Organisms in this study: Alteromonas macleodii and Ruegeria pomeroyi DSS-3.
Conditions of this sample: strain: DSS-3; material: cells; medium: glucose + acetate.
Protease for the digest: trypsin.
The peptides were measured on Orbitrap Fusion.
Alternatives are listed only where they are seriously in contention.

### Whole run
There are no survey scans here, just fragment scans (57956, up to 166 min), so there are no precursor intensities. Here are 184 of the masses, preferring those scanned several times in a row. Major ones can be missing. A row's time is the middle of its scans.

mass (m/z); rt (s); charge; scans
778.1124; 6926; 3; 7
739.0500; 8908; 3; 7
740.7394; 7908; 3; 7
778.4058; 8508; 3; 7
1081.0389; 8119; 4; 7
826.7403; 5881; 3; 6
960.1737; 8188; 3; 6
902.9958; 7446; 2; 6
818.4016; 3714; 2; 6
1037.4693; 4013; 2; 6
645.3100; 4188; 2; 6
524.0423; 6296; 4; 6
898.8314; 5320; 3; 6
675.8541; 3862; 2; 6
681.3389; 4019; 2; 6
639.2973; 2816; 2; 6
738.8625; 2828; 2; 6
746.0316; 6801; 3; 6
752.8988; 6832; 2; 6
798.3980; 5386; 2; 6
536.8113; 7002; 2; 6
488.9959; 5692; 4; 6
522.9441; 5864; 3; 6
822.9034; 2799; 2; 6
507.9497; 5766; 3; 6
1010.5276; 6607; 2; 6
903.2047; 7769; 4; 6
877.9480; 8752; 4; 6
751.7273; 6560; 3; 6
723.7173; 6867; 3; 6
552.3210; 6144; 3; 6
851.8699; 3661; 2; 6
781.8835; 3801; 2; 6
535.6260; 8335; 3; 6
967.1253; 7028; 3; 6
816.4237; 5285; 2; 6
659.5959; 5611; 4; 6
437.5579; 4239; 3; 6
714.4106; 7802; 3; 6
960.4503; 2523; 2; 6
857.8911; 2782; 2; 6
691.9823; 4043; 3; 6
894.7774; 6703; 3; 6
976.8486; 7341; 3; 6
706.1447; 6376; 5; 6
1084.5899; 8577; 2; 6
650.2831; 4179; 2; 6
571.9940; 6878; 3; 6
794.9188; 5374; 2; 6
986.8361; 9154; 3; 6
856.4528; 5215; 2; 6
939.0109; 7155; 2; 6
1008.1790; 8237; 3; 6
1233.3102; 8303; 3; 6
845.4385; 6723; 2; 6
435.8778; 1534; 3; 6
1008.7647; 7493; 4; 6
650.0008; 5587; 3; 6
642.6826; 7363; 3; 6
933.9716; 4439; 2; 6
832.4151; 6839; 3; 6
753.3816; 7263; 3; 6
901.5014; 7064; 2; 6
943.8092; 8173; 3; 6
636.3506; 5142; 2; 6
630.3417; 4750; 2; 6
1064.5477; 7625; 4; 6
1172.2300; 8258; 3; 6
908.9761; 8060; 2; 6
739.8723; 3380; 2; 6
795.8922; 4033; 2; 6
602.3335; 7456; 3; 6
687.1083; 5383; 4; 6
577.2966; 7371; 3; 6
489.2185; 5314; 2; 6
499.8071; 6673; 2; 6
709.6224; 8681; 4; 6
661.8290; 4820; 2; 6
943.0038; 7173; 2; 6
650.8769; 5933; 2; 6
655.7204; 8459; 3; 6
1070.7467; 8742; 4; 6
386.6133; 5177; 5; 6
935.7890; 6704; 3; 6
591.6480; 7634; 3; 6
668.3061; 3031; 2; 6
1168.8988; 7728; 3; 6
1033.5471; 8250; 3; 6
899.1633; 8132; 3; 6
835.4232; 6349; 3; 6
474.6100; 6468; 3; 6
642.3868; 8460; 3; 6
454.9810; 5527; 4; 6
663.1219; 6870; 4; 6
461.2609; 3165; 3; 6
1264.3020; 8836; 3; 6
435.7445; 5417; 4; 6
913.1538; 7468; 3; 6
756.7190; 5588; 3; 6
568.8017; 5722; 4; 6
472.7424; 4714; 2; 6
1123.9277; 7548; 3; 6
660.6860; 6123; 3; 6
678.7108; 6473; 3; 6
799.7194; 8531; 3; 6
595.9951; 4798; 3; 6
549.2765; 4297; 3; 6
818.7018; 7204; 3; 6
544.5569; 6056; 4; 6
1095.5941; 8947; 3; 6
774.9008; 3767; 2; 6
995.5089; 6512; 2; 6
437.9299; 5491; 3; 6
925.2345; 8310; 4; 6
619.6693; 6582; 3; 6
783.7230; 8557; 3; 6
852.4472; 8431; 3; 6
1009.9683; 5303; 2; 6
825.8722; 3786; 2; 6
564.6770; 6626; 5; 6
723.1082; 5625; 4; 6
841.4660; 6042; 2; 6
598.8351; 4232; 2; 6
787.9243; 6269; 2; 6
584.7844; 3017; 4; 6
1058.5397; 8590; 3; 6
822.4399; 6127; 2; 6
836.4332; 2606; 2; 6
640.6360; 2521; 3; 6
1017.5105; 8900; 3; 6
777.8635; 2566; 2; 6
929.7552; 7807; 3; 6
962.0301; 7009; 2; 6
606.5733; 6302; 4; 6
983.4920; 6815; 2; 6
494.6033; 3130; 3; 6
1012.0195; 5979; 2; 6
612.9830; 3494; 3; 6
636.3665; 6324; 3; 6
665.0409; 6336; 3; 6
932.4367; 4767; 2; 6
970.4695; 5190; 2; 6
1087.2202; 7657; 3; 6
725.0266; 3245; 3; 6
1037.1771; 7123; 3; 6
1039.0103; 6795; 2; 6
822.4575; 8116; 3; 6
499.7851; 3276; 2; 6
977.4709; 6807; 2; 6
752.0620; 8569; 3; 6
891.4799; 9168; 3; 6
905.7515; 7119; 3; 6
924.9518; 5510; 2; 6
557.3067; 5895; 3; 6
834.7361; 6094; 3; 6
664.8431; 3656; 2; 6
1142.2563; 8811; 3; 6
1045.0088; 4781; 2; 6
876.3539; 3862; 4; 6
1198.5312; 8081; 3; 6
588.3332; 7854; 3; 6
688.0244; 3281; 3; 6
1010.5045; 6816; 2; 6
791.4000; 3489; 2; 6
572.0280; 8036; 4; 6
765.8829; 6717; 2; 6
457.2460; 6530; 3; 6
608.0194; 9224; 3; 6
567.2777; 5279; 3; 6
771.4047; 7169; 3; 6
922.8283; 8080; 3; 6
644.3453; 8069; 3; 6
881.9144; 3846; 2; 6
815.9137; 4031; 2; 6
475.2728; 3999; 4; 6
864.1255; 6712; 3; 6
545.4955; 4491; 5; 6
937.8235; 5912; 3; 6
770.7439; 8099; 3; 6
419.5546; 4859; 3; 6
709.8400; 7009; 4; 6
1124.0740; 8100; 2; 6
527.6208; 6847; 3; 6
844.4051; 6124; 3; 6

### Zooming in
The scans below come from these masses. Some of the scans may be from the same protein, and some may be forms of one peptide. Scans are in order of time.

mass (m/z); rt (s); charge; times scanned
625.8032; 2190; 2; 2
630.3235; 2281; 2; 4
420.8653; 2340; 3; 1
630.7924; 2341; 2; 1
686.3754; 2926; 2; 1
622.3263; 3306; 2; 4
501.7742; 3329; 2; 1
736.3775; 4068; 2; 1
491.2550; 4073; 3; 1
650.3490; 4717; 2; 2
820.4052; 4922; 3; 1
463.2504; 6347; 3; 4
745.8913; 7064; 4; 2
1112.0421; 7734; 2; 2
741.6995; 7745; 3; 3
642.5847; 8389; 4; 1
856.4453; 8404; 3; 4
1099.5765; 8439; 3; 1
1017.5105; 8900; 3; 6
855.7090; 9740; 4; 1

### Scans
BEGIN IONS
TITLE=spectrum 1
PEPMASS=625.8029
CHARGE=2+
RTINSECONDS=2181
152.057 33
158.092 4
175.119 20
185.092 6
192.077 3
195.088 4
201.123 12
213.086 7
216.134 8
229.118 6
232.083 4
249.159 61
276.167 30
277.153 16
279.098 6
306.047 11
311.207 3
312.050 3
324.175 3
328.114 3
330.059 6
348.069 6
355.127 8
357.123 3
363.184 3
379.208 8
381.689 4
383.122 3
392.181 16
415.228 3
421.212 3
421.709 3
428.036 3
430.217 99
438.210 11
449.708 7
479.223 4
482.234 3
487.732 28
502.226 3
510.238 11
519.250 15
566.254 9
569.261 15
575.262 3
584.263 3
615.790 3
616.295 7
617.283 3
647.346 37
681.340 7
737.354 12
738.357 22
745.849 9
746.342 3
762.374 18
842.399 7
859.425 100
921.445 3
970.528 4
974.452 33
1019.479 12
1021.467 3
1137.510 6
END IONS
Candidate: LYDPDKNETR, very strong, 99%
Source protein: Aspartyl/glutamyl-tRNA(Asn/Gln) amidotransferase subunit B (gatB, Q5LPK1)
Matched peaks:
  158.092 y1-17
  175.119 y1
  185.092 DP-28 internal
  213.086 DP internal
  249.159 a2
  276.167 y2
  277.153 b2
  279.098 YD internal
  324.175 y5(2+)
  328.114 DPD internal
  381.689 y6(2+)
  392.181 b3
  421.212 y7-18(2+)
  421.709 y7-17(2+)
  430.217 y7(2+)
  479.223 b8-18(2+)
  487.732 y8(2+)
  502.226 y4-17
  519.250 y4
  569.261 y9(2+)
  584.263 PDKNE internal
  617.283 precursor-17(2+)
  647.346 y5
  762.374 y6
  842.399 y7-17
  859.425 y7
  974.452 y8
  1137.510 y9

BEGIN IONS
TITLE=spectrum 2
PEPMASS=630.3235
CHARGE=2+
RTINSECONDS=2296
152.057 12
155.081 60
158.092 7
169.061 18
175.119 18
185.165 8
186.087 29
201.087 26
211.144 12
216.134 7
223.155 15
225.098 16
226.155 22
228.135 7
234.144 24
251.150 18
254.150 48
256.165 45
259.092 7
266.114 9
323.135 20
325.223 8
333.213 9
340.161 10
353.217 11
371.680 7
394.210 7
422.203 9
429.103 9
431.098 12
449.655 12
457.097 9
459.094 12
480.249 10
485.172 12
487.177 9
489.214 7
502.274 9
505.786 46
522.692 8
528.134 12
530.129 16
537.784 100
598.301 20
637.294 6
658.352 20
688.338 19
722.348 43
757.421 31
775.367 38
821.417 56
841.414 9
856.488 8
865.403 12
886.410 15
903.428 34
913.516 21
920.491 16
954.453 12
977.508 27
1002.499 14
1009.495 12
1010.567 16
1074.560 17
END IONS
Candidate: ANPGVVNQM[+15.9949]VSK, very strong, 99%
Source protein: Aspartyl/glutamyl-tRNA(Asn/Gln) amidotransferase subunit B (gatB, Q5LPK1)
Matched peaks:
  158.092 a2
  169.061 b2-17
  186.087 b2
  216.134 y2-18
  234.144 y2
  254.150 PGV internal
  256.165 GVV internal
  266.114 b3-17
  323.135 b4-17
  333.213 y3
  340.161 b4
  353.217 PGVV internal
  422.203 b5-17
  480.249 y4
  489.214 VNQM[+15.9949] internal
  505.786 y10-64(2+)
  537.784 y10(2+)
  658.352 y6-64
  722.348 y6
  757.421 y7-64
  821.417 y7
  856.488 y8-64
  920.491 y8
  977.508 y9
  1010.567 y10-64
  1074.560 y10

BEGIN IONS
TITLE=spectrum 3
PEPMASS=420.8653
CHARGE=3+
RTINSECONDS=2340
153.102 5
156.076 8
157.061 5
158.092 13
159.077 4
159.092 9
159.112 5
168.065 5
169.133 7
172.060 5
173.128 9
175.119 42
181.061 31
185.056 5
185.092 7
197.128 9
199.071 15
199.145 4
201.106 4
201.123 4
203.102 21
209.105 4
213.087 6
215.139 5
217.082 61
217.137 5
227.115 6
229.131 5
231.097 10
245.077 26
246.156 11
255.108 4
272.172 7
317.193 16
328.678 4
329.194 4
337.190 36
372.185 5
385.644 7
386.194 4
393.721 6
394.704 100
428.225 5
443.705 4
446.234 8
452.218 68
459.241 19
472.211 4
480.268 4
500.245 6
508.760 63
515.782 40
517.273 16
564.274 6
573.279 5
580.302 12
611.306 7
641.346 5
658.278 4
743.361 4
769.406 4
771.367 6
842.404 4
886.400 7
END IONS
Candidate: DEIDDRAEAAR, very strong, 99%
Source protein: OmpA domain protein (SPO3171, Q5LNN2)
Matched peaks:
  158.092 y1-17
  175.119 y1
  217.082 a2
  229.131 y2-17
  245.077 b2
  246.156 y2
  317.193 y3
  328.678 y6-17(2+)
  337.190 y6(2+)
  386.194 y7-17(2+)
  394.704 y7(2+)
  428.225 y4-18
  443.705 y8-17(2+)
  446.234 y4
  452.218 y8(2+)
  472.211 DRAE internal
  500.245 y5-17
  508.760 y9(2+)
  517.273 y5
  564.274 y10-18(2+)
  573.279 y10(2+)
  771.367 y7-17
  886.400 y8-17

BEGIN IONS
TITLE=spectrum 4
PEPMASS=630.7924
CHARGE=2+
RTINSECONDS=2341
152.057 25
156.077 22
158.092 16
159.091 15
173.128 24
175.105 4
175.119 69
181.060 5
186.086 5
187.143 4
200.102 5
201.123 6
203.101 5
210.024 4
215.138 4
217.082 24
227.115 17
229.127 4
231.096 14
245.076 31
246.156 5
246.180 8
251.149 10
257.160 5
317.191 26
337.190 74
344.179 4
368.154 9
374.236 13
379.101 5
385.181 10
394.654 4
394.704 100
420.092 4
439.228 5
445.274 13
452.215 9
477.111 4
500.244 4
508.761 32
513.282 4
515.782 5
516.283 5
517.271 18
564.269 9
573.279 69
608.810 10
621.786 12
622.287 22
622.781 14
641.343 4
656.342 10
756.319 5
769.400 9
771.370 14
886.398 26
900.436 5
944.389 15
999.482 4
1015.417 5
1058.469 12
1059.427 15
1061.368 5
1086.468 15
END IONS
The same neutral mass as scan 3, in a different charge state and at about the same time. The peaks in common include that scan's y2, y3, y5, y6(2+), y7(2+), y8(2+), y9(2+) and y10(2+).
Candidate: DEIDDRAEAAR, very strong, 99%
Source protein: OmpA domain protein (SPO3171, Q5LNN2)
Matched peaks:
  158.092 y1-17
  175.119 y1
  217.082 a2
  229.127 y2-17
  245.076 b2
  246.156 y2
  317.191 y3
  337.190 y6(2+)
  394.704 y7(2+)
  452.215 y8(2+)
  500.244 y5-17
  508.761 y9(2+)
  517.271 y5
  564.269 y10-18(2+)
  573.279 y10(2+)
  621.786 precursor-18(2+)
  656.342 y6-17
  771.370 y7-17
  886.398 y8-17
  944.389 b8
  999.482 y9-17
  1058.469 a10
  1086.468 b10

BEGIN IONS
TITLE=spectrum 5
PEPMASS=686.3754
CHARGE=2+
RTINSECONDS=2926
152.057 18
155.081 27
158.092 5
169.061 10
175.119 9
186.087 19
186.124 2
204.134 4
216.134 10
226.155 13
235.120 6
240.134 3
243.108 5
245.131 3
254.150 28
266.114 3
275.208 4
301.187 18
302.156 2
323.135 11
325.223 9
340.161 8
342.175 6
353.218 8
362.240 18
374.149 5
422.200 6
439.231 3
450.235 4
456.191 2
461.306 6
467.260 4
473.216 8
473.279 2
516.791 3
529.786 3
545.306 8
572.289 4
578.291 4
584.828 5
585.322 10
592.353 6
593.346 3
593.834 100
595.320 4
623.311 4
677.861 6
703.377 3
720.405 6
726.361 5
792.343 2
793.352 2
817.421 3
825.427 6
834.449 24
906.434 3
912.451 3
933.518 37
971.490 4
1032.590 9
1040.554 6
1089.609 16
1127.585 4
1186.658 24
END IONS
Against scan 2, the neutral mass is about 112.10 Da heavier. Shared peaks include that scan's b2 and b4. Moved by the same mass: scan 2's y4 to 592.353 (y5 here), y6 to 834.449 (y7 here), y7 to 933.518 (y8 here), y8 to 1032.590 (y9 here), y9 to 1089.609 (y10 here).
Candidate: ANPGVVNQMVSKK, very strong, 99%
Source protein: Aspartyl/glutamyl-tRNA(Asn/Gln) amidotransferase subunit B (gatB, Q5LPK1)
Matched peaks:
  155.081 PG internal
  158.092 a2
  169.061 b2-17
  186.087 b2
  216.134 SK internal
  243.108 NQ internal
  254.150 PGV internal
  266.114 b3-17
  275.208 y2
  323.135 b4-17
  340.161 b4
  342.175 VNQ internal
  353.218 PGVV internal
  362.240 y3
  374.149 NQM internal
  422.200 b5-17
  439.231 b5
  461.306 y4
  467.260 y8(2+)
  473.216 VNQM internal
  516.791 y9(2+)
  545.306 y10(2+)
  584.828 y11-18(2+)
  585.322 y11-17(2+)
  592.353 y5
  593.834 y11(2+)
  595.320 PGVVNQ internal
  677.861 precursor-17(2+)
  703.377 y6-17
  720.405 y6
  817.421 y7-17
  834.449 y7
  933.518 y8
  1032.590 y9
  1089.609 y10
  1186.658 y11

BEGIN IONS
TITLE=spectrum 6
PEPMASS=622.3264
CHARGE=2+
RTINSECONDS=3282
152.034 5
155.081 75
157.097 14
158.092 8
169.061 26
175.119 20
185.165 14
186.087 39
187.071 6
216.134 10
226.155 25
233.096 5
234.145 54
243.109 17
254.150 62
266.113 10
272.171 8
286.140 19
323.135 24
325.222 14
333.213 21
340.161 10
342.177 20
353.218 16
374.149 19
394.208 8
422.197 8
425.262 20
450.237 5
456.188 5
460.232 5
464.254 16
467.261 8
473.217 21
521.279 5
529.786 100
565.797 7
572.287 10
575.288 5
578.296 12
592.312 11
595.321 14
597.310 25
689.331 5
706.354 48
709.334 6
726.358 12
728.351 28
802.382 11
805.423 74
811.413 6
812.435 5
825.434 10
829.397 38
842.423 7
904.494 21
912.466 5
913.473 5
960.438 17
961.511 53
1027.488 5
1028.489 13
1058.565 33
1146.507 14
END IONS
Compared with scan 2, the neutral mass is about 15.99 Da lighter. Shared peaks include that scan's b2, b4, y2 and y3. Shifted by that mass: scan 2's y4 to 464.254, y6 to 706.354, y7 to 805.423, y8 to 904.494, y9 to 961.511.
Candidate: ANPGVVNQMVSK, very strong, 99%
Source protein: Aspartyl/glutamyl-tRNA(Asn/Gln) amidotransferase subunit B (gatB, Q5LPK1)
Matched peaks:
  155.081 PG internal
  158.092 a2
  169.061 b2-17
  186.087 b2
  216.134 y2-18
  234.145 y2
  243.109 NQ internal
  254.150 PGV internal
  266.113 b3-17
  323.135 b4-17
  333.213 y3
  340.161 b4
  342.177 VNQ internal
  353.218 PGVV internal
  374.149 NQM internal
  394.208 y7-18(2+)
  464.254 y4
  467.261 PGVVN internal
  473.217 VNQM internal
  529.786 y10(2+)
  575.288 y5-17
  578.296 y11-17(2+)
  592.312 y5
  595.321 PGVVNQ internal
  689.331 y6-17
  706.354 y6
  805.423 y7
  904.494 y8
  961.511 y9
  1058.565 y10
Probable co-eluting peptide: VGEMTMGDHLR [z=2] - b2 157.097, y1 175.119, b3 286.140, y3 425.262, y5 597.310, y6 728.351, y7 829.397, y8 960.438, y10 1146.507

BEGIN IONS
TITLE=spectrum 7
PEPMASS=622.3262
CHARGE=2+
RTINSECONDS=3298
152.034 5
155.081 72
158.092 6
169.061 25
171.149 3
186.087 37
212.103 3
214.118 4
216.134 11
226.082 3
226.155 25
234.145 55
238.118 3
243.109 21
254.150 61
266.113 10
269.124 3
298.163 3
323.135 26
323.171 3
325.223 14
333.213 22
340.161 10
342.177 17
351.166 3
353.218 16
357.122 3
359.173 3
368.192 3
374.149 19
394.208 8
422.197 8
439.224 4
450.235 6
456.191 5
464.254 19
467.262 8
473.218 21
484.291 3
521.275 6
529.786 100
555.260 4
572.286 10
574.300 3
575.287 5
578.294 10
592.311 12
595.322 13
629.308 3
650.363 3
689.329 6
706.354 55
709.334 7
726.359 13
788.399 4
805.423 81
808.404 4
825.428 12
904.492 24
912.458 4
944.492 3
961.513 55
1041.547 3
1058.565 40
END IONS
The same precursor as scan 6 and at about the same time. Shared peaks include that scan's y4, y5, y6, y7, y8, y9, y10 and y10(2+).
Candidate: ANPGVVNQMVSK, very strong, 99%
Source protein: Aspartyl/glutamyl-tRNA(Asn/Gln) amidotransferase subunit B (gatB, Q5LPK1)
Matched peaks:
  155.081 PG internal
  158.092 a2
  169.061 b2-17
  186.087 b2
  212.103 NP internal
  214.118 VN internal
  216.134 y2-18
  234.145 y2
  243.109 NQ internal
  254.150 PGV internal
  266.113 b3-17
  269.124 NPG internal
  323.135 b4-17
  333.213 y3
  340.161 b4
  342.177 VNQ internal
  353.218 PGVV internal
  359.173 QMV internal
  368.192 NPGV internal
  374.149 NQM internal
  394.208 y7-18(2+)
  464.254 y4
  467.262 PGVVN internal
  473.218 VNQM internal
  521.275 b6-17
  529.786 y10(2+)
  574.300 y5-18
  575.287 y5-17
  578.294 y11-17(2+)
  592.311 y5
  595.322 PGVVNQ internal
  689.329 y6-17
  706.354 y6
  788.399 y7-17
  805.423 y7
  904.492 y8
  944.492 y9-17
  961.513 y9
  1041.547 y10-17
  1058.565 y10

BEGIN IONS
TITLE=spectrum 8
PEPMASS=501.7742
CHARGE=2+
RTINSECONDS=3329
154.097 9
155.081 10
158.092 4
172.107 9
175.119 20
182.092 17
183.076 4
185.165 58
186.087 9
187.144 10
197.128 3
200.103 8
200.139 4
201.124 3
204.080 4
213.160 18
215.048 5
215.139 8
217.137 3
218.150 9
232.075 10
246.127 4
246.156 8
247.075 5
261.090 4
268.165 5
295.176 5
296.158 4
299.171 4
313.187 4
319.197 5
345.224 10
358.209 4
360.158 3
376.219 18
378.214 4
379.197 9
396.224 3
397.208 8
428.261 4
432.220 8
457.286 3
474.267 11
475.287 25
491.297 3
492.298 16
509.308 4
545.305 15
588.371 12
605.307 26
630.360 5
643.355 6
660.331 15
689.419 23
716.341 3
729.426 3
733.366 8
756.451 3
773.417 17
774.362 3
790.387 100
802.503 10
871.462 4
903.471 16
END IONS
Candidate: VLGQMEVAR, very strong, 99%
Source protein: OmpA domain protein (SPO3171, Q5LNN2)
Matched peaks:
  158.092 y1-17
  175.119 y1
  185.165 a2
  186.087 GQ internal
  213.160 b2
  246.156 y2
  261.090 ME internal
  299.171 LGQ internal
  345.224 y3
  360.158 MEV internal
  474.267 y4
  605.307 y5
  716.341 y6-17
  733.366 y6
  790.387 y7
  903.471 y8
Probable co-eluting peptide: AC[+57.0215]LDLGAER [z=2] - b2 232.075, y4 432.220, y5 545.305, y6 660.331, y7 773.417

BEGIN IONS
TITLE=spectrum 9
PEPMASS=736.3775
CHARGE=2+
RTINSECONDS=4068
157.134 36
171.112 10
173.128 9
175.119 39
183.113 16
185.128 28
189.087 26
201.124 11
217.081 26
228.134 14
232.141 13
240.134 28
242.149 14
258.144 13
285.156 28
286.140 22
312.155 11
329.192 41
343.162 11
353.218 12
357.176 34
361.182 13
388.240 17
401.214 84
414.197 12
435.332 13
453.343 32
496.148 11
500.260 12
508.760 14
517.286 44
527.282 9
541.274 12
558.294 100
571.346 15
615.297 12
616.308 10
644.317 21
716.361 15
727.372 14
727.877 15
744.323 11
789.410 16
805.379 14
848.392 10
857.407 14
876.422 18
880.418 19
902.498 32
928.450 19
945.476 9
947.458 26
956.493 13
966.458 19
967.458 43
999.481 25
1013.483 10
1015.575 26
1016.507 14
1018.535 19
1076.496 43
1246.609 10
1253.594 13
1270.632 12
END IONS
Candidate: ALGDVAALEDERGR, very strong, 99%
Source protein: OmpA domain protein (SPO3171, Q5LNN2)
Matched peaks:
  157.134 a2
  175.119 y1
  185.128 b2
  232.141 y2
  242.149 b3
  286.140 LGD internal
  343.162 GDVA internal
  357.176 b4
  388.240 y3
  500.260 y4-17
  508.760 y9(2+)
  517.286 y4
  527.282 b6
  558.294 y10(2+)
  644.317 y12(2+)
  727.372 precursor-18(2+)
  727.877 precursor-18(2+) isotope
  744.323 y6-17
  857.407 y7-17
  928.450 y8-17
  945.476 y8
  999.481 y9-17
  1016.507 y9
Probable co-eluting peptide: VTEKILENATNLK [z=2] - b2 201.124, b5 571.346, y7 789.410, y8 902.498, y9 1015.575

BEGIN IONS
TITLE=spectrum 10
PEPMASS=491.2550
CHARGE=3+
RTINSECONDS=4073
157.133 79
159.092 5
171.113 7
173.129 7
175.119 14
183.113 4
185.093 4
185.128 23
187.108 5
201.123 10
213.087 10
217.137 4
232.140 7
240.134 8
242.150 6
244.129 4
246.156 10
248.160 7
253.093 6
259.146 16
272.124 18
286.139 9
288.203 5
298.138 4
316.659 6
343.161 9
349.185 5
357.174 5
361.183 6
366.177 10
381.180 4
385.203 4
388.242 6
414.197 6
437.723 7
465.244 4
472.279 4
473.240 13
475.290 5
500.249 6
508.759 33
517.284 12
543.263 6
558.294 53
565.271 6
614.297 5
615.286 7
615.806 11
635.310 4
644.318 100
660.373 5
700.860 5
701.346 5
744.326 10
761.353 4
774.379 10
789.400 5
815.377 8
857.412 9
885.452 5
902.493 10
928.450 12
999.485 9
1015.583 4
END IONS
Same neutral mass as scan 9, in a different charge state and at about the same time. The peaks in common include scan 9's b4, y1, y2, y3, y4, y9(2+), y10(2+) and y12(2+).
Candidate: ALGDVAALEDERGR, very strong, 99%
Source protein: OmpA domain protein (SPO3171, Q5LNN2)
Matched peaks:
  157.133 a2
  171.113 LG internal
  175.119 y1
  185.128 b2
  232.140 y2
  242.150 b3
  259.146 y4(2+)
  272.124 GDV internal
  286.139 LGD internal
  316.659 y5(2+)
  343.161 GDVA internal
  357.174 b4
  381.180 y6(2+)
  388.242 y3
  437.723 y7(2+)
  473.240 y8(2+)
  508.759 y9(2+)
  517.284 y4
  558.294 y10(2+)
  614.297 y5-18
  615.286 y5-17
  615.806 y11(2+)
  635.310 y12-18(2+)
  644.318 y12(2+)
  700.860 y13(2+)
  744.326 y6-17
  761.353 y6
  857.412 y7-17
  928.450 y8-17
  999.485 y9-17

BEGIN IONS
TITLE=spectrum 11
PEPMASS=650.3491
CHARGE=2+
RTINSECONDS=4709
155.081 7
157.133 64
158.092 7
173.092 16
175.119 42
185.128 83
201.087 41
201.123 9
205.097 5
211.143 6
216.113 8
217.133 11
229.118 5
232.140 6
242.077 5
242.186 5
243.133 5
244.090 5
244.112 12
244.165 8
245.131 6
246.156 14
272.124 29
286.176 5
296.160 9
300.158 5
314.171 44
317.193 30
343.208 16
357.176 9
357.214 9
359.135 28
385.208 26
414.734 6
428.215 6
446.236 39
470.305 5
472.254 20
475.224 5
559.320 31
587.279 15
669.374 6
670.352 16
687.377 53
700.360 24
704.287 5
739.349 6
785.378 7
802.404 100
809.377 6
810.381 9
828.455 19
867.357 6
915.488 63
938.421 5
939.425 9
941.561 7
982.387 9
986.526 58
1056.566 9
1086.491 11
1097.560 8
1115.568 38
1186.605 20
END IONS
Candidate: LAEALDQIEAAR, very strong, 99%
Source protein: OmpA domain protein (SPO3171, Q5LNN2)
Matched peaks:
  157.133 a2
  158.092 y1-17
  173.092 AE-28 internal
  175.119 y1
  185.128 b2
  201.087 AE internal
  201.123 LD-28 internal
  229.118 LD internal
  243.133 IE internal
  246.156 y2
  272.124 AEA internal
  286.176 a3
  296.160 b3-18
  300.158 ALD internal
  314.171 b3
  317.193 y3
  357.176 LDQ internal
  357.214 a4
  385.208 b4
  428.215 ALDQ internal
  446.236 y4
  559.320 y5
  670.352 y6-17
  687.377 y6
  785.378 y7-17
  802.404 y7
  915.488 y8
  986.526 y9
  1097.560 y10-18
  1115.568 y10
  1186.605 y11

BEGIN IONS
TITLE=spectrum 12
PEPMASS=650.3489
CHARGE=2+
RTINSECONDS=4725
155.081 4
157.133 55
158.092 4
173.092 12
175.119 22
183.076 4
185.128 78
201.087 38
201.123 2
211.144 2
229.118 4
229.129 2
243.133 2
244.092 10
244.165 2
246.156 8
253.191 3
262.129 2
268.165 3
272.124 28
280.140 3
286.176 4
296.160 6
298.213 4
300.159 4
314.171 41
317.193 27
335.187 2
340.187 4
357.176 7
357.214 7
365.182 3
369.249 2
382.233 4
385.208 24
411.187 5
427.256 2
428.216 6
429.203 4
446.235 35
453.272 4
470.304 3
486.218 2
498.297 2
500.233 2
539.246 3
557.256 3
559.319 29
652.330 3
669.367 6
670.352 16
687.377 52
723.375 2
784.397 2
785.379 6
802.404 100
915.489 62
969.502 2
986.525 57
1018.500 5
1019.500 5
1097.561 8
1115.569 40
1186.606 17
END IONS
Same precursor as scan 11 and at about the same time. Recurring here: scan 11's y4, y5, y6, y7, y8, y9, y10 and y11.
Candidate: LAEALDQIEAAR, very strong, 99%
Source protein: OmpA domain protein (SPO3171, Q5LNN2)
Matched peaks:
  157.133 a2
  158.092 y1-17
  173.092 AE-28 internal
  175.119 y1
  183.076 AE-18 internal
  185.128 b2
  201.087 AE internal
  201.123 LD-28 internal
  229.118 LD internal
  229.129 y2-17
  243.133 IE internal
  244.092 DQ internal
  246.156 y2
  272.124 AEA internal
  286.176 a3
  296.160 b3-18
  314.171 b3
  317.193 y3
  335.187 y6-18(2+)
  357.176 LDQ internal
  357.214 a4
  385.208 b4
  428.216 ALDQ internal
  446.235 y4
  486.218 DQIE internal
  498.297 b5
  559.319 y5
  669.367 y6-18
  670.352 y6-17
  687.377 y6
  784.397 y7-18
  785.379 y7-17
  802.404 y7
  915.489 y8
  969.502 y9-17
  986.525 y9
  1097.561 y10-18
  1115.569 y10
  1186.606 y11

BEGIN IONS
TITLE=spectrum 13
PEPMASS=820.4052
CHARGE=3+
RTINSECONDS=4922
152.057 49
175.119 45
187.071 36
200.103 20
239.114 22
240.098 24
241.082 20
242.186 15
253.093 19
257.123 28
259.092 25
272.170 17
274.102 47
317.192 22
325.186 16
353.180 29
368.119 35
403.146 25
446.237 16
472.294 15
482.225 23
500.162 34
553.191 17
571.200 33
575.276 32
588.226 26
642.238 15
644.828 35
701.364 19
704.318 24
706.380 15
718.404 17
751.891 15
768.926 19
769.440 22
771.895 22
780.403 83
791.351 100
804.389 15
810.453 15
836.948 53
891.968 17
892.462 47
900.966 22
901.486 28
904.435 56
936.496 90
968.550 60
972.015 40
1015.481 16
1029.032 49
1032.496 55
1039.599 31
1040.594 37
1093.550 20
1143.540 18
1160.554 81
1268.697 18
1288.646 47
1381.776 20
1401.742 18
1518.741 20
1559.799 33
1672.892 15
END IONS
Candidate: SGEENAAQIGTLKQQLSEEEAAR, very strong, 99%
Source protein: OmpA domain protein (SPO3171, Q5LNN2)
Matched peaks:
  175.119 y1
  187.071 GE internal
  200.103 AQ internal
  241.082 EE-18 internal
  242.186 LK internal
  257.123 QQ internal
  259.092 EE internal
  274.102 b3
  317.192 y3
  403.146 b4
  446.237 y4
  500.162 b5-17
  571.200 b6-17
  575.276 y5
  588.226 b6
  642.238 b7-17
  644.828 y11(2+)
  701.364 y12(2+)
  704.318 y6
  751.891 y13(2+)
  771.895 y14-17(2+)
  780.403 y14(2+)
  791.351 y7
  836.948 y15(2+)
  891.968 y16-18(2+)
  892.462 y16-17(2+)
  900.966 y16(2+)
  904.435 y8
  936.496 y17(2+)
  972.015 y18(2+)
  1029.032 y19(2+)
  1032.496 y9
  1093.550 y20(2+)
  1143.540 y10-17
  1160.554 y10
  1288.646 y11
  1401.742 y12
  1559.799 y14
  1672.892 y15

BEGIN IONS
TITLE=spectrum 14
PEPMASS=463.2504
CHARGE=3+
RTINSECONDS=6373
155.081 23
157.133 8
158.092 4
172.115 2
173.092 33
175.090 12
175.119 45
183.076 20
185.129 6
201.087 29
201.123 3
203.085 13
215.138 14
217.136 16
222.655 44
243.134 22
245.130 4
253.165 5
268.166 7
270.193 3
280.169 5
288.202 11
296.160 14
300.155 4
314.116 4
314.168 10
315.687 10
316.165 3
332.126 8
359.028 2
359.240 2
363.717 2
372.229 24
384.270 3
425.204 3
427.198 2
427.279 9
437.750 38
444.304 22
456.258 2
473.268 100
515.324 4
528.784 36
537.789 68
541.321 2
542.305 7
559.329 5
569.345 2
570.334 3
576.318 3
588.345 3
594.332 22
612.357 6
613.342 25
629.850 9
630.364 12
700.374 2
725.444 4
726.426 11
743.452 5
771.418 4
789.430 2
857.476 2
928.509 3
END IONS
Candidate: EALEAMIADLRR, very strong, 99%
Source protein: OmpA domain protein (SPO3171, Q5LNN2)
Matched peaks:
  157.133 AL-28 internal
  158.092 y1-17
  173.092 a2
  175.090 AM-28 internal
  175.119 y1
  183.076 b2-18
  185.129 AL internal
  201.087 b2
  203.085 AM internal
  215.138 LE-28 internal
  217.136 MI-28 internal
  222.655 y3(2+)
  243.134 LE internal
  245.130 MI internal
  270.193 LR internal
  280.169 y4(2+)
  296.160 b3-18
  300.155 IAD internal
  314.116 EAM-18 internal
  314.168 b3
  315.687 y5(2+)
  332.126 EAM internal
  363.717 y6-17(2+)
  372.229 y6(2+)
  425.204 b4-18
  427.279 y3-17
  437.750 y7(2+)
  444.304 y3
  456.258 ADLR internal
  473.268 y8(2+)
  528.784 y9-18(2+)
  537.789 y9(2+)
  541.321 y4-18
  542.305 y4-17
  559.329 y4
  594.332 y10(2+)
  612.357 y5-18
  613.342 y5-17
  629.850 y11(2+)
  630.364 y5
  725.444 y6-18
  726.426 y6-17
  743.452 y6
  928.509 y8-17

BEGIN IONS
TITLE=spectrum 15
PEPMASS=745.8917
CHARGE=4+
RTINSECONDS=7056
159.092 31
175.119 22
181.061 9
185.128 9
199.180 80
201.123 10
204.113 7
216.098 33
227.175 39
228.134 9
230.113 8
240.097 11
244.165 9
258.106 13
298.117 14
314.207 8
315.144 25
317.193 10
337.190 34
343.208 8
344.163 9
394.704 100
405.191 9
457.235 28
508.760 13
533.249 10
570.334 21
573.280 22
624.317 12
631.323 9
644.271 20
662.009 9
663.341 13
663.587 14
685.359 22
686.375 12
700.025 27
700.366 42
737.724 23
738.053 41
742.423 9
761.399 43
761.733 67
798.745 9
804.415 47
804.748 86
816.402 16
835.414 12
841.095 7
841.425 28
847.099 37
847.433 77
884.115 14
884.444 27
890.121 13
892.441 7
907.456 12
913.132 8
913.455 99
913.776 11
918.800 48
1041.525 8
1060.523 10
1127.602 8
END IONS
Relative to scan 3, this peptide measures about 1719.96 Da heavier. Recurring here: that scan's y1, y3, y6(2+), y7(2+), y9(2+) and y10(2+).
Candidate: LLSQQEALNLALAQARDEIDDRAEAAR, very strong, 99%
Source protein: OmpA domain protein (SPO3171, Q5LNN2)
Matched peaks:
  175.119 y1
  199.180 a2
  227.175 b2
  314.207 b3
  317.193 y3
  337.190 y6(2+)
  394.704 y7(2+)
  508.760 y9(2+)
  573.280 y10(2+)
  624.317 y17(3+)
  662.009 y18(3+)
  700.025 y19(3+)
  737.724 y20(3+)
  738.053 y20(3+) isotope
  761.399 y21(3+)
  761.733 y21(3+) isotope
  804.415 y22(3+)
  804.748 y22(3+) isotope
  847.099 y23(3+)
  847.433 y23(3+) isotope
  918.800 y25(3+)

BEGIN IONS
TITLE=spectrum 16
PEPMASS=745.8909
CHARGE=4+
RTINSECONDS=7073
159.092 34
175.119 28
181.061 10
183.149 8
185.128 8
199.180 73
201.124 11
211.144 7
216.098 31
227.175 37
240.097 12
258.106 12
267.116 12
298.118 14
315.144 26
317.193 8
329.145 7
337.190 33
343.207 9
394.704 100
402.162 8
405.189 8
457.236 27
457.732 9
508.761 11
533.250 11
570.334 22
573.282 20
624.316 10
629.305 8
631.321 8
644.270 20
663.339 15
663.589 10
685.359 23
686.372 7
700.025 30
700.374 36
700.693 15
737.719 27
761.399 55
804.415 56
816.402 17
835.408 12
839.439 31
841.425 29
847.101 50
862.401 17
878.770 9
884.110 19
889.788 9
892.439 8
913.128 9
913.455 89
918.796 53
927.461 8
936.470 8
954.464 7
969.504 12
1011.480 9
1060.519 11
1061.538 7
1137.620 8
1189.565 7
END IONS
Same precursor as scan 15 and at about the same time. The peaks in common include that scan's y10(2+), y17(3+), y19(3+), y20(3+), y21(3+), y22(3+), y23(3+) and y25(3+).
Candidate: LLSQQEALNLALAQARDEIDDRAEAAR, very strong, 99%
Source protein: OmpA domain protein (SPO3171, Q5LNN2)
Matched peaks:
  175.119 y1
  185.128 AL internal
  199.180 a2
  201.124 LS internal
  216.098 SQ internal
  227.175 b2
  240.097 QE-18 internal
  258.106 QE internal
  317.193 y3
  329.145 QEA internal
  337.190 y6(2+)
  394.704 y7(2+)
  508.761 y9(2+)
  573.282 y10(2+)
  624.316 y17(3+)
  700.025 y19(3+)
  737.719 y20(3+)
  761.399 y21(3+)
  804.415 y22(3+)
  847.101 y23(3+)
  889.788 y24(3+)
  918.796 y25(3+)
  927.461 y17-17(2+)

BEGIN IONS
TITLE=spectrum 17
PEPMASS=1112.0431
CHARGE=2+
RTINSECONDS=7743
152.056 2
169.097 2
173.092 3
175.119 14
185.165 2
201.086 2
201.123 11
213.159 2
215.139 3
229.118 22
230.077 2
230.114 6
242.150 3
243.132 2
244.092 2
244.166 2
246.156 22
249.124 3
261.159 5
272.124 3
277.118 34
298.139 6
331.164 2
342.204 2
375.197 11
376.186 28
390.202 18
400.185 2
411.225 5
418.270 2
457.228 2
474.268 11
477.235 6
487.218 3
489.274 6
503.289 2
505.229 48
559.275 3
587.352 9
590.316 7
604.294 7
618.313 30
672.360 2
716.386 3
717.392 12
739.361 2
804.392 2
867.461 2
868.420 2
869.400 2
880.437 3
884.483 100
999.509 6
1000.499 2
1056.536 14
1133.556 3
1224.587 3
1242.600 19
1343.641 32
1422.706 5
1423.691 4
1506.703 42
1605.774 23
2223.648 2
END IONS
Candidate: DLFEIVYTEGGDPAEIVEAR, very strong, 99%
Source protein: Aspartyl/glutamyl-tRNA(Asn/Gln) amidotransferase subunit B (gatB, Q5LPK1)
Matched peaks:
  169.097 PA internal
  173.092 AE-28 internal
  175.119 y1
  185.165 IV-28 internal
  201.086 AE internal
  201.123 a2
  213.159 IV internal
  215.139 EI-28 internal
  229.118 b2
  230.077 GGD internal
  243.132 EI internal
  244.092 EGG internal
  246.156 y2
  249.124 FE-28 internal
  261.159 LF internal
  277.118 FE internal
  298.139 PAE internal
  342.204 EIV internal
  375.197 y3
  376.186 b3
  390.202 LFE internal
  411.225 PAEI internal
  474.268 y4
  477.235 a4
  487.218 b4-18
  489.274 FEIV internal
  503.289 LFEI internal
  505.229 b4
  587.352 y5
  590.316 a5
  618.313 b5
  716.386 y6
  867.461 y8-17
  880.437 b7
  884.483 y8
  999.509 y9
  1056.536 y10
  1224.587 b11
  1242.600 y12
  1343.641 y13
  1506.703 y14
  1605.774 y15

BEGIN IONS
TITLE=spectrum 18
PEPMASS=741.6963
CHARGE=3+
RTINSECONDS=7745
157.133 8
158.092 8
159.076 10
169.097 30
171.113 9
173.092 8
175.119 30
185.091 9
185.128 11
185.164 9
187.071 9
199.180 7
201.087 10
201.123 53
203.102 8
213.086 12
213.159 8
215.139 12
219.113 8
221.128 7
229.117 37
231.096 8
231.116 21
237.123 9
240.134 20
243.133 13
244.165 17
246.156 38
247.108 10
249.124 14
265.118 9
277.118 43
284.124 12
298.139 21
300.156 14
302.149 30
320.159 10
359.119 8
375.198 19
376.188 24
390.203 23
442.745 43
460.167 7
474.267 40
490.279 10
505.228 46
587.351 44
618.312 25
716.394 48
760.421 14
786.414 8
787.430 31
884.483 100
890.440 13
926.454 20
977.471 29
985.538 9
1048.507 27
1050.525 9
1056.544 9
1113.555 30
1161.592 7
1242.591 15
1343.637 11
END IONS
The same neutral mass as scan 17, at another charge and at about the same time. The peaks in common include that scan's y2, y3, y4, y5, y6, y8, y12 and y13.
Candidate: DLFEIVYTEGGDPAEIVEAR, very strong, 99%
Source protein: Aspartyl/glutamyl-tRNA(Asn/Gln) amidotransferase subunit B (gatB, Q5LPK1)
Matched peaks:
  158.092 y1-17
  159.076 EG-28 internal
  169.097 PA internal
  173.092 AE-28 internal
  175.119 y1
  185.091 DP-28 internal
  185.164 IV-28 internal
  187.071 EG internal
  201.087 AE internal
  201.123 a2
  203.102 TE-28 internal
  213.086 DP internal
  213.159 IV internal
  215.139 EI-28 internal
  229.117 b2
  231.096 TE internal
  237.123 YT-28 internal
  243.133 EI internal
  246.156 y2
  247.108 YT-18 internal
  249.124 FE-28 internal
  265.118 YT internal
  277.118 FE internal
  284.124 DPA internal
  298.139 PAE internal
  300.156 VEA internal
  359.119 EGGD internal
  375.198 y3
  376.188 b3
  390.203 LFE internal
  442.745 y8(2+)
  474.267 y4
  505.228 b4
  587.351 y5
  618.312 b5
  716.394 y6
  787.430 y7
  884.483 y8
  1113.555 y11
  1242.591 y12
  1343.637 y13

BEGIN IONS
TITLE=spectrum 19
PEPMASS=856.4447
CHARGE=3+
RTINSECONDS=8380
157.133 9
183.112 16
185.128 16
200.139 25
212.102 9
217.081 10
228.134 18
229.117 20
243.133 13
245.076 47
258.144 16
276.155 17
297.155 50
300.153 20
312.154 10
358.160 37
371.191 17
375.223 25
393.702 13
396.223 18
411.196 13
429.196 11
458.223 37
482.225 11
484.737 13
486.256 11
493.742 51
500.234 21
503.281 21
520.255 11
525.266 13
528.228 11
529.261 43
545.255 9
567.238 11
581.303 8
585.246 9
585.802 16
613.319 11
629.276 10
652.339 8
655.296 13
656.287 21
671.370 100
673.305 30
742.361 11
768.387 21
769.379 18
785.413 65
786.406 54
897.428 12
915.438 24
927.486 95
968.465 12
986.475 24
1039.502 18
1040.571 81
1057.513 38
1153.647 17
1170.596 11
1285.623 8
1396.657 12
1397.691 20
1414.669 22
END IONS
Candidate: QVTDTGAIEAALDEIIAANPAQVEK, very strong, 99%
Source protein: Aspartyl/glutamyl-tRNA(Asn/Gln) amidotransferase subunit B (gatB, Q5LPK1)
Matched peaks:
  157.133 AI-28 internal
  185.128 AI internal
  200.139 a2
  212.102 NP internal
  217.081 TD internal
  228.134 b2
  229.117 LD internal
  243.133 IE internal
  245.076 DE internal
  258.144 y2-18
  276.155 y2
  297.155 PAQ internal
  300.153 ALD internal
  312.154 b3-17
  358.160 LDE internal
  371.191 GAIE internal
  375.223 y3
  396.223 PAQV internal
  411.196 NPAQ internal
  429.196 ALDE internal
  486.256 y4-17
  503.281 y4
  525.266 PAQVE internal
  528.228 b5-17
  545.255 b5
  585.246 b6-17
  655.296 b7-18
  656.287 b7-17
  671.370 y6
  768.387 b8-18
  785.413 y7
  897.428 b9-18
  915.438 b9
  927.486 y9
  968.465 b10-18
  986.475 b10
  1039.502 b11-18
  1040.571 y10
  1057.513 b11
  1153.647 y11
  1170.596 b12
  1285.623 b13
  1396.657 b14-18
  1414.669 b14

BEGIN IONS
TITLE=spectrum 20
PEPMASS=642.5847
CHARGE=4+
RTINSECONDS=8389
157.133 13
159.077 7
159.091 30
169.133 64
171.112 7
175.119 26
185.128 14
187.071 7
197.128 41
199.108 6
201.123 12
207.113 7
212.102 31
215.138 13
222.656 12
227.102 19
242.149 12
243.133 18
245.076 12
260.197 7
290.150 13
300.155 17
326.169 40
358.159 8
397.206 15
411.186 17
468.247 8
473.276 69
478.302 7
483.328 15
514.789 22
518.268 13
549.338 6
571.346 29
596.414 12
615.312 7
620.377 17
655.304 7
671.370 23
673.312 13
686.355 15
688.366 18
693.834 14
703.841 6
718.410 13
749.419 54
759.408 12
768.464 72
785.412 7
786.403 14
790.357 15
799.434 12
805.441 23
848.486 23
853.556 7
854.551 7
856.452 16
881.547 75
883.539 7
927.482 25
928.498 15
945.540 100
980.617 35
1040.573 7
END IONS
Same neutral mass as scan 19, in a different charge state and at about the same time. The peaks in common include that scan's y6, y7, y9 and y10.
Candidate: QVTDTGAIEAALDEIIAANPAQVEK, strong, 90%
Source protein: Aspartyl/glutamyl-tRNA(Asn/Gln) amidotransferase subunit B (gatB, Q5LPK1)
Matched peaks:
  655.304 b7-18
  671.370 y6
  673.312 b7
  785.412 y7
  786.403 b8
  856.452 y8
  927.482 y9
  1040.573 y10
Probable co-eluting peptide: KLAGLIGDLVPVEAAFALK [z=3] - y2 260.197, y4 478.302, b5 483.328, y5 549.338, b6 596.414, y6 620.377, y7 749.419, b8 768.464, y8 848.486, b9 881.547, y9 945.540, b10 980.617

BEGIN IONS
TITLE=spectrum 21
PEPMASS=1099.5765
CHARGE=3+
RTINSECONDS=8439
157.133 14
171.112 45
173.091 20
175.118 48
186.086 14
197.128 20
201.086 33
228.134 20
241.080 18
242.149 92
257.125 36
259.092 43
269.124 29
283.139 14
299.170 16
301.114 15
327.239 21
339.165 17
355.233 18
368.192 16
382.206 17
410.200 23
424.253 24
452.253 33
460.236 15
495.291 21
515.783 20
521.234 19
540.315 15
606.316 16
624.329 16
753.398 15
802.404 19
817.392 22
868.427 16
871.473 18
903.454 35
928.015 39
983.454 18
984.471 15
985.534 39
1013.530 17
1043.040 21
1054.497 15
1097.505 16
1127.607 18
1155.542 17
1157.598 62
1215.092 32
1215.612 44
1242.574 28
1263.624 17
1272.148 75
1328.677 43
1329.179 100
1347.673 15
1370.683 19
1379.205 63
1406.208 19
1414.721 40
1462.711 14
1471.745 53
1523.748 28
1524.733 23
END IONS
Candidate: LGALNATLNDTQDDLSQAQALIAALTVERDR, strong, 90%
Source protein: OmpA domain protein (SPO3171, Q5LNN2)
Matched peaks:
  171.112 b2
  173.091 AT internal
  175.118 y1
  186.086 NA internal
  228.134 LN internal
  242.149 b3
  299.170 ALN internal
  327.239 a4
  355.233 b4
  452.253 b5-17
  515.783 y9(2+)
  540.315 b6
  624.329 b7-17
  871.473 y16(2+)
  928.015 y17(2+)
  985.534 y18(2+)
  1013.530 y9-17
  1043.040 y19(2+)
  1157.598 y21(2+)
  1263.624 y23-17(2+)
  1272.148 y23(2+)
  1328.677 y24(2+)
  1329.179 y24(2+) isotope
  1370.683 y25-17(2+)
  1379.205 y25(2+)
  1406.208 y26-17(2+)
  1414.721 y26(2+)
  1471.745 y27(2+)

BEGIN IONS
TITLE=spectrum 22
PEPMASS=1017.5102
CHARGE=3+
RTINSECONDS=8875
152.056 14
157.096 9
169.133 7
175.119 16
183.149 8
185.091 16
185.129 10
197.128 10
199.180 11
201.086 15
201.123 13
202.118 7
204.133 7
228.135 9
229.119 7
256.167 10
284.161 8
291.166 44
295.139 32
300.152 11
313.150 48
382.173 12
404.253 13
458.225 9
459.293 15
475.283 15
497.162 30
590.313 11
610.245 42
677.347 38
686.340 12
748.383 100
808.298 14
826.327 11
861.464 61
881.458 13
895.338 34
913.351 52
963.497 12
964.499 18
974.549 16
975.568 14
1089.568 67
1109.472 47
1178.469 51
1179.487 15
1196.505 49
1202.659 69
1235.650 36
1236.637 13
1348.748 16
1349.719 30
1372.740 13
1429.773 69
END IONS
Candidate: EDHDITDSPVSPSQLGGIIDLIASDAISGK, very strong, 99%
Source protein: Aspartyl/glutamyl-tRNA(Asn/Gln) amidotransferase subunit B (gatB, Q5LPK1)
Matched peaks:
  157.096 SP-28 internal
  169.133 PV-28 internal
  185.091 SP internal
  185.129 IA internal
  197.128 PV internal
  201.123 IS internal
  204.133 y2
  228.135 LGG internal
  229.119 DI internal
  284.161 SPV internal
  291.166 y3
  295.139 PSQ-18 internal
  300.152 DAI internal
  313.150 PSQ internal
  404.253 y4
  475.283 y5
  497.162 b4
  590.313 y6
  610.245 b5
  677.347 y7
  748.383 y8
  826.327 b7
  861.464 y9
  895.338 b8-18
  913.351 b8
  974.549 y10
  1089.568 y11
  1109.472 b10
  1196.505 b11
  1202.659 y12
  1429.773 y15

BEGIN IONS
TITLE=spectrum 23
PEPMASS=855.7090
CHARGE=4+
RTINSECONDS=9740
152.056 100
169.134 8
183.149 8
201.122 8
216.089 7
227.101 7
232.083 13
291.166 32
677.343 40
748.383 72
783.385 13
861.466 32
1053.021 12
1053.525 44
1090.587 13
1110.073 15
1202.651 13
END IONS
Against scan 22, the neutral mass is about 369.30 Da heavier. The peaks in common include that scan's y3, y7, y8, y9 and y12.
Candidate: LKKEDHDITDSPVSPSQLGGIIDLIASDAISGK, weak, 60%
Source protein: Aspartyl/glutamyl-tRNA(Asn/Gln) amidotransferase subunit B (gatB, Q5LPK1), if the peptide is right
Matched peaks:
  201.122 IS internal
  291.166 y3
  677.343 y7
  748.383 y8
  783.385 b14(2+)
  861.466 y9
  1053.021 b20(2+)
  1202.651 y12

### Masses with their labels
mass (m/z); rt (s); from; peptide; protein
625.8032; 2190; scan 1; LYDPDKNETR; gatB
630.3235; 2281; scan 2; ANPGVVNQM[+15.9949]VSK; gatB
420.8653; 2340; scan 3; DEIDDRAEAAR; OmpA domain protein (Q5LNN2)
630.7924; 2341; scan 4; DEIDDRAEAAR; OmpA domain protein (Q5LNN2)
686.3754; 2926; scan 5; ANPGVVNQMVSKK; gatB
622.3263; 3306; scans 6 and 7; ANPGVVNQMVSK; gatB
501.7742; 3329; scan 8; VLGQMEVAR; OmpA domain protein (Q5LNN2)
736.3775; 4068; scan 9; ALGDVAALEDERGR; OmpA domain protein (Q5LNN2)
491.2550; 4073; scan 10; ALGDVAALEDERGR; OmpA domain protein (Q5LNN2)
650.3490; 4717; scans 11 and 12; LAEALDQIEAAR; OmpA domain protein (Q5LNN2)
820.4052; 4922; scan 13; SGEENAAQIGTLKQQLSEEEAAR; OmpA domain protein (Q5LNN2)
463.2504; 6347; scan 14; EALEAMIADLRR; OmpA domain protein (Q5LNN2)
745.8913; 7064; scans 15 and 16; LLSQQEALNLALAQARDEIDDRAEAAR; OmpA domain protein (Q5LNN2)
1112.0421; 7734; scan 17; DLFEIVYTEGGDPAEIVEAR; gatB
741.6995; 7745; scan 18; DLFEIVYTEGGDPAEIVEAR; gatB
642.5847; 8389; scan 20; QVTDTGAIEAALDEIIAANPAQVEK; gatB
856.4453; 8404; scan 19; QVTDTGAIEAALDEIIAANPAQVEK; gatB
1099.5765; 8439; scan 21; LGALNATLNDTQDDLSQAQALIAALTVERDR; OmpA domain protein (Q5LNN2)
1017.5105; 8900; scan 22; EDHDITDSPVSPSQLGGIIDLIASDAISGK; gatB
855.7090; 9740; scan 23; LKKEDHDITDSPVSPSQLGGIIDLIASDAISGK (uncertain); gatB, if the peptide is right

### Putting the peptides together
- Scans 1, 2, 5, 6, 7, 17, 18, 19, 20 and 22: 6 peptides of Aspartyl/glutamyl-tRNA(Asn/Gln) amidotransferase subunit B (gatB, Q5LPK1). These scans cover residues 278-287, 385-414, 418-437, 441-465 and 488-500 of its 503 residues. Scan 23 may belong here too.
- Scans 3, 4, 8, 9, 10, 11, 12, 13, 14, 15, 16 and 21: 8 peptides of OmpA domain protein (SPO3171, Q5LNN2). These scans cover residues 83-113, 142-182, 189-223, 279-290 and 306-314 of its 766 residues.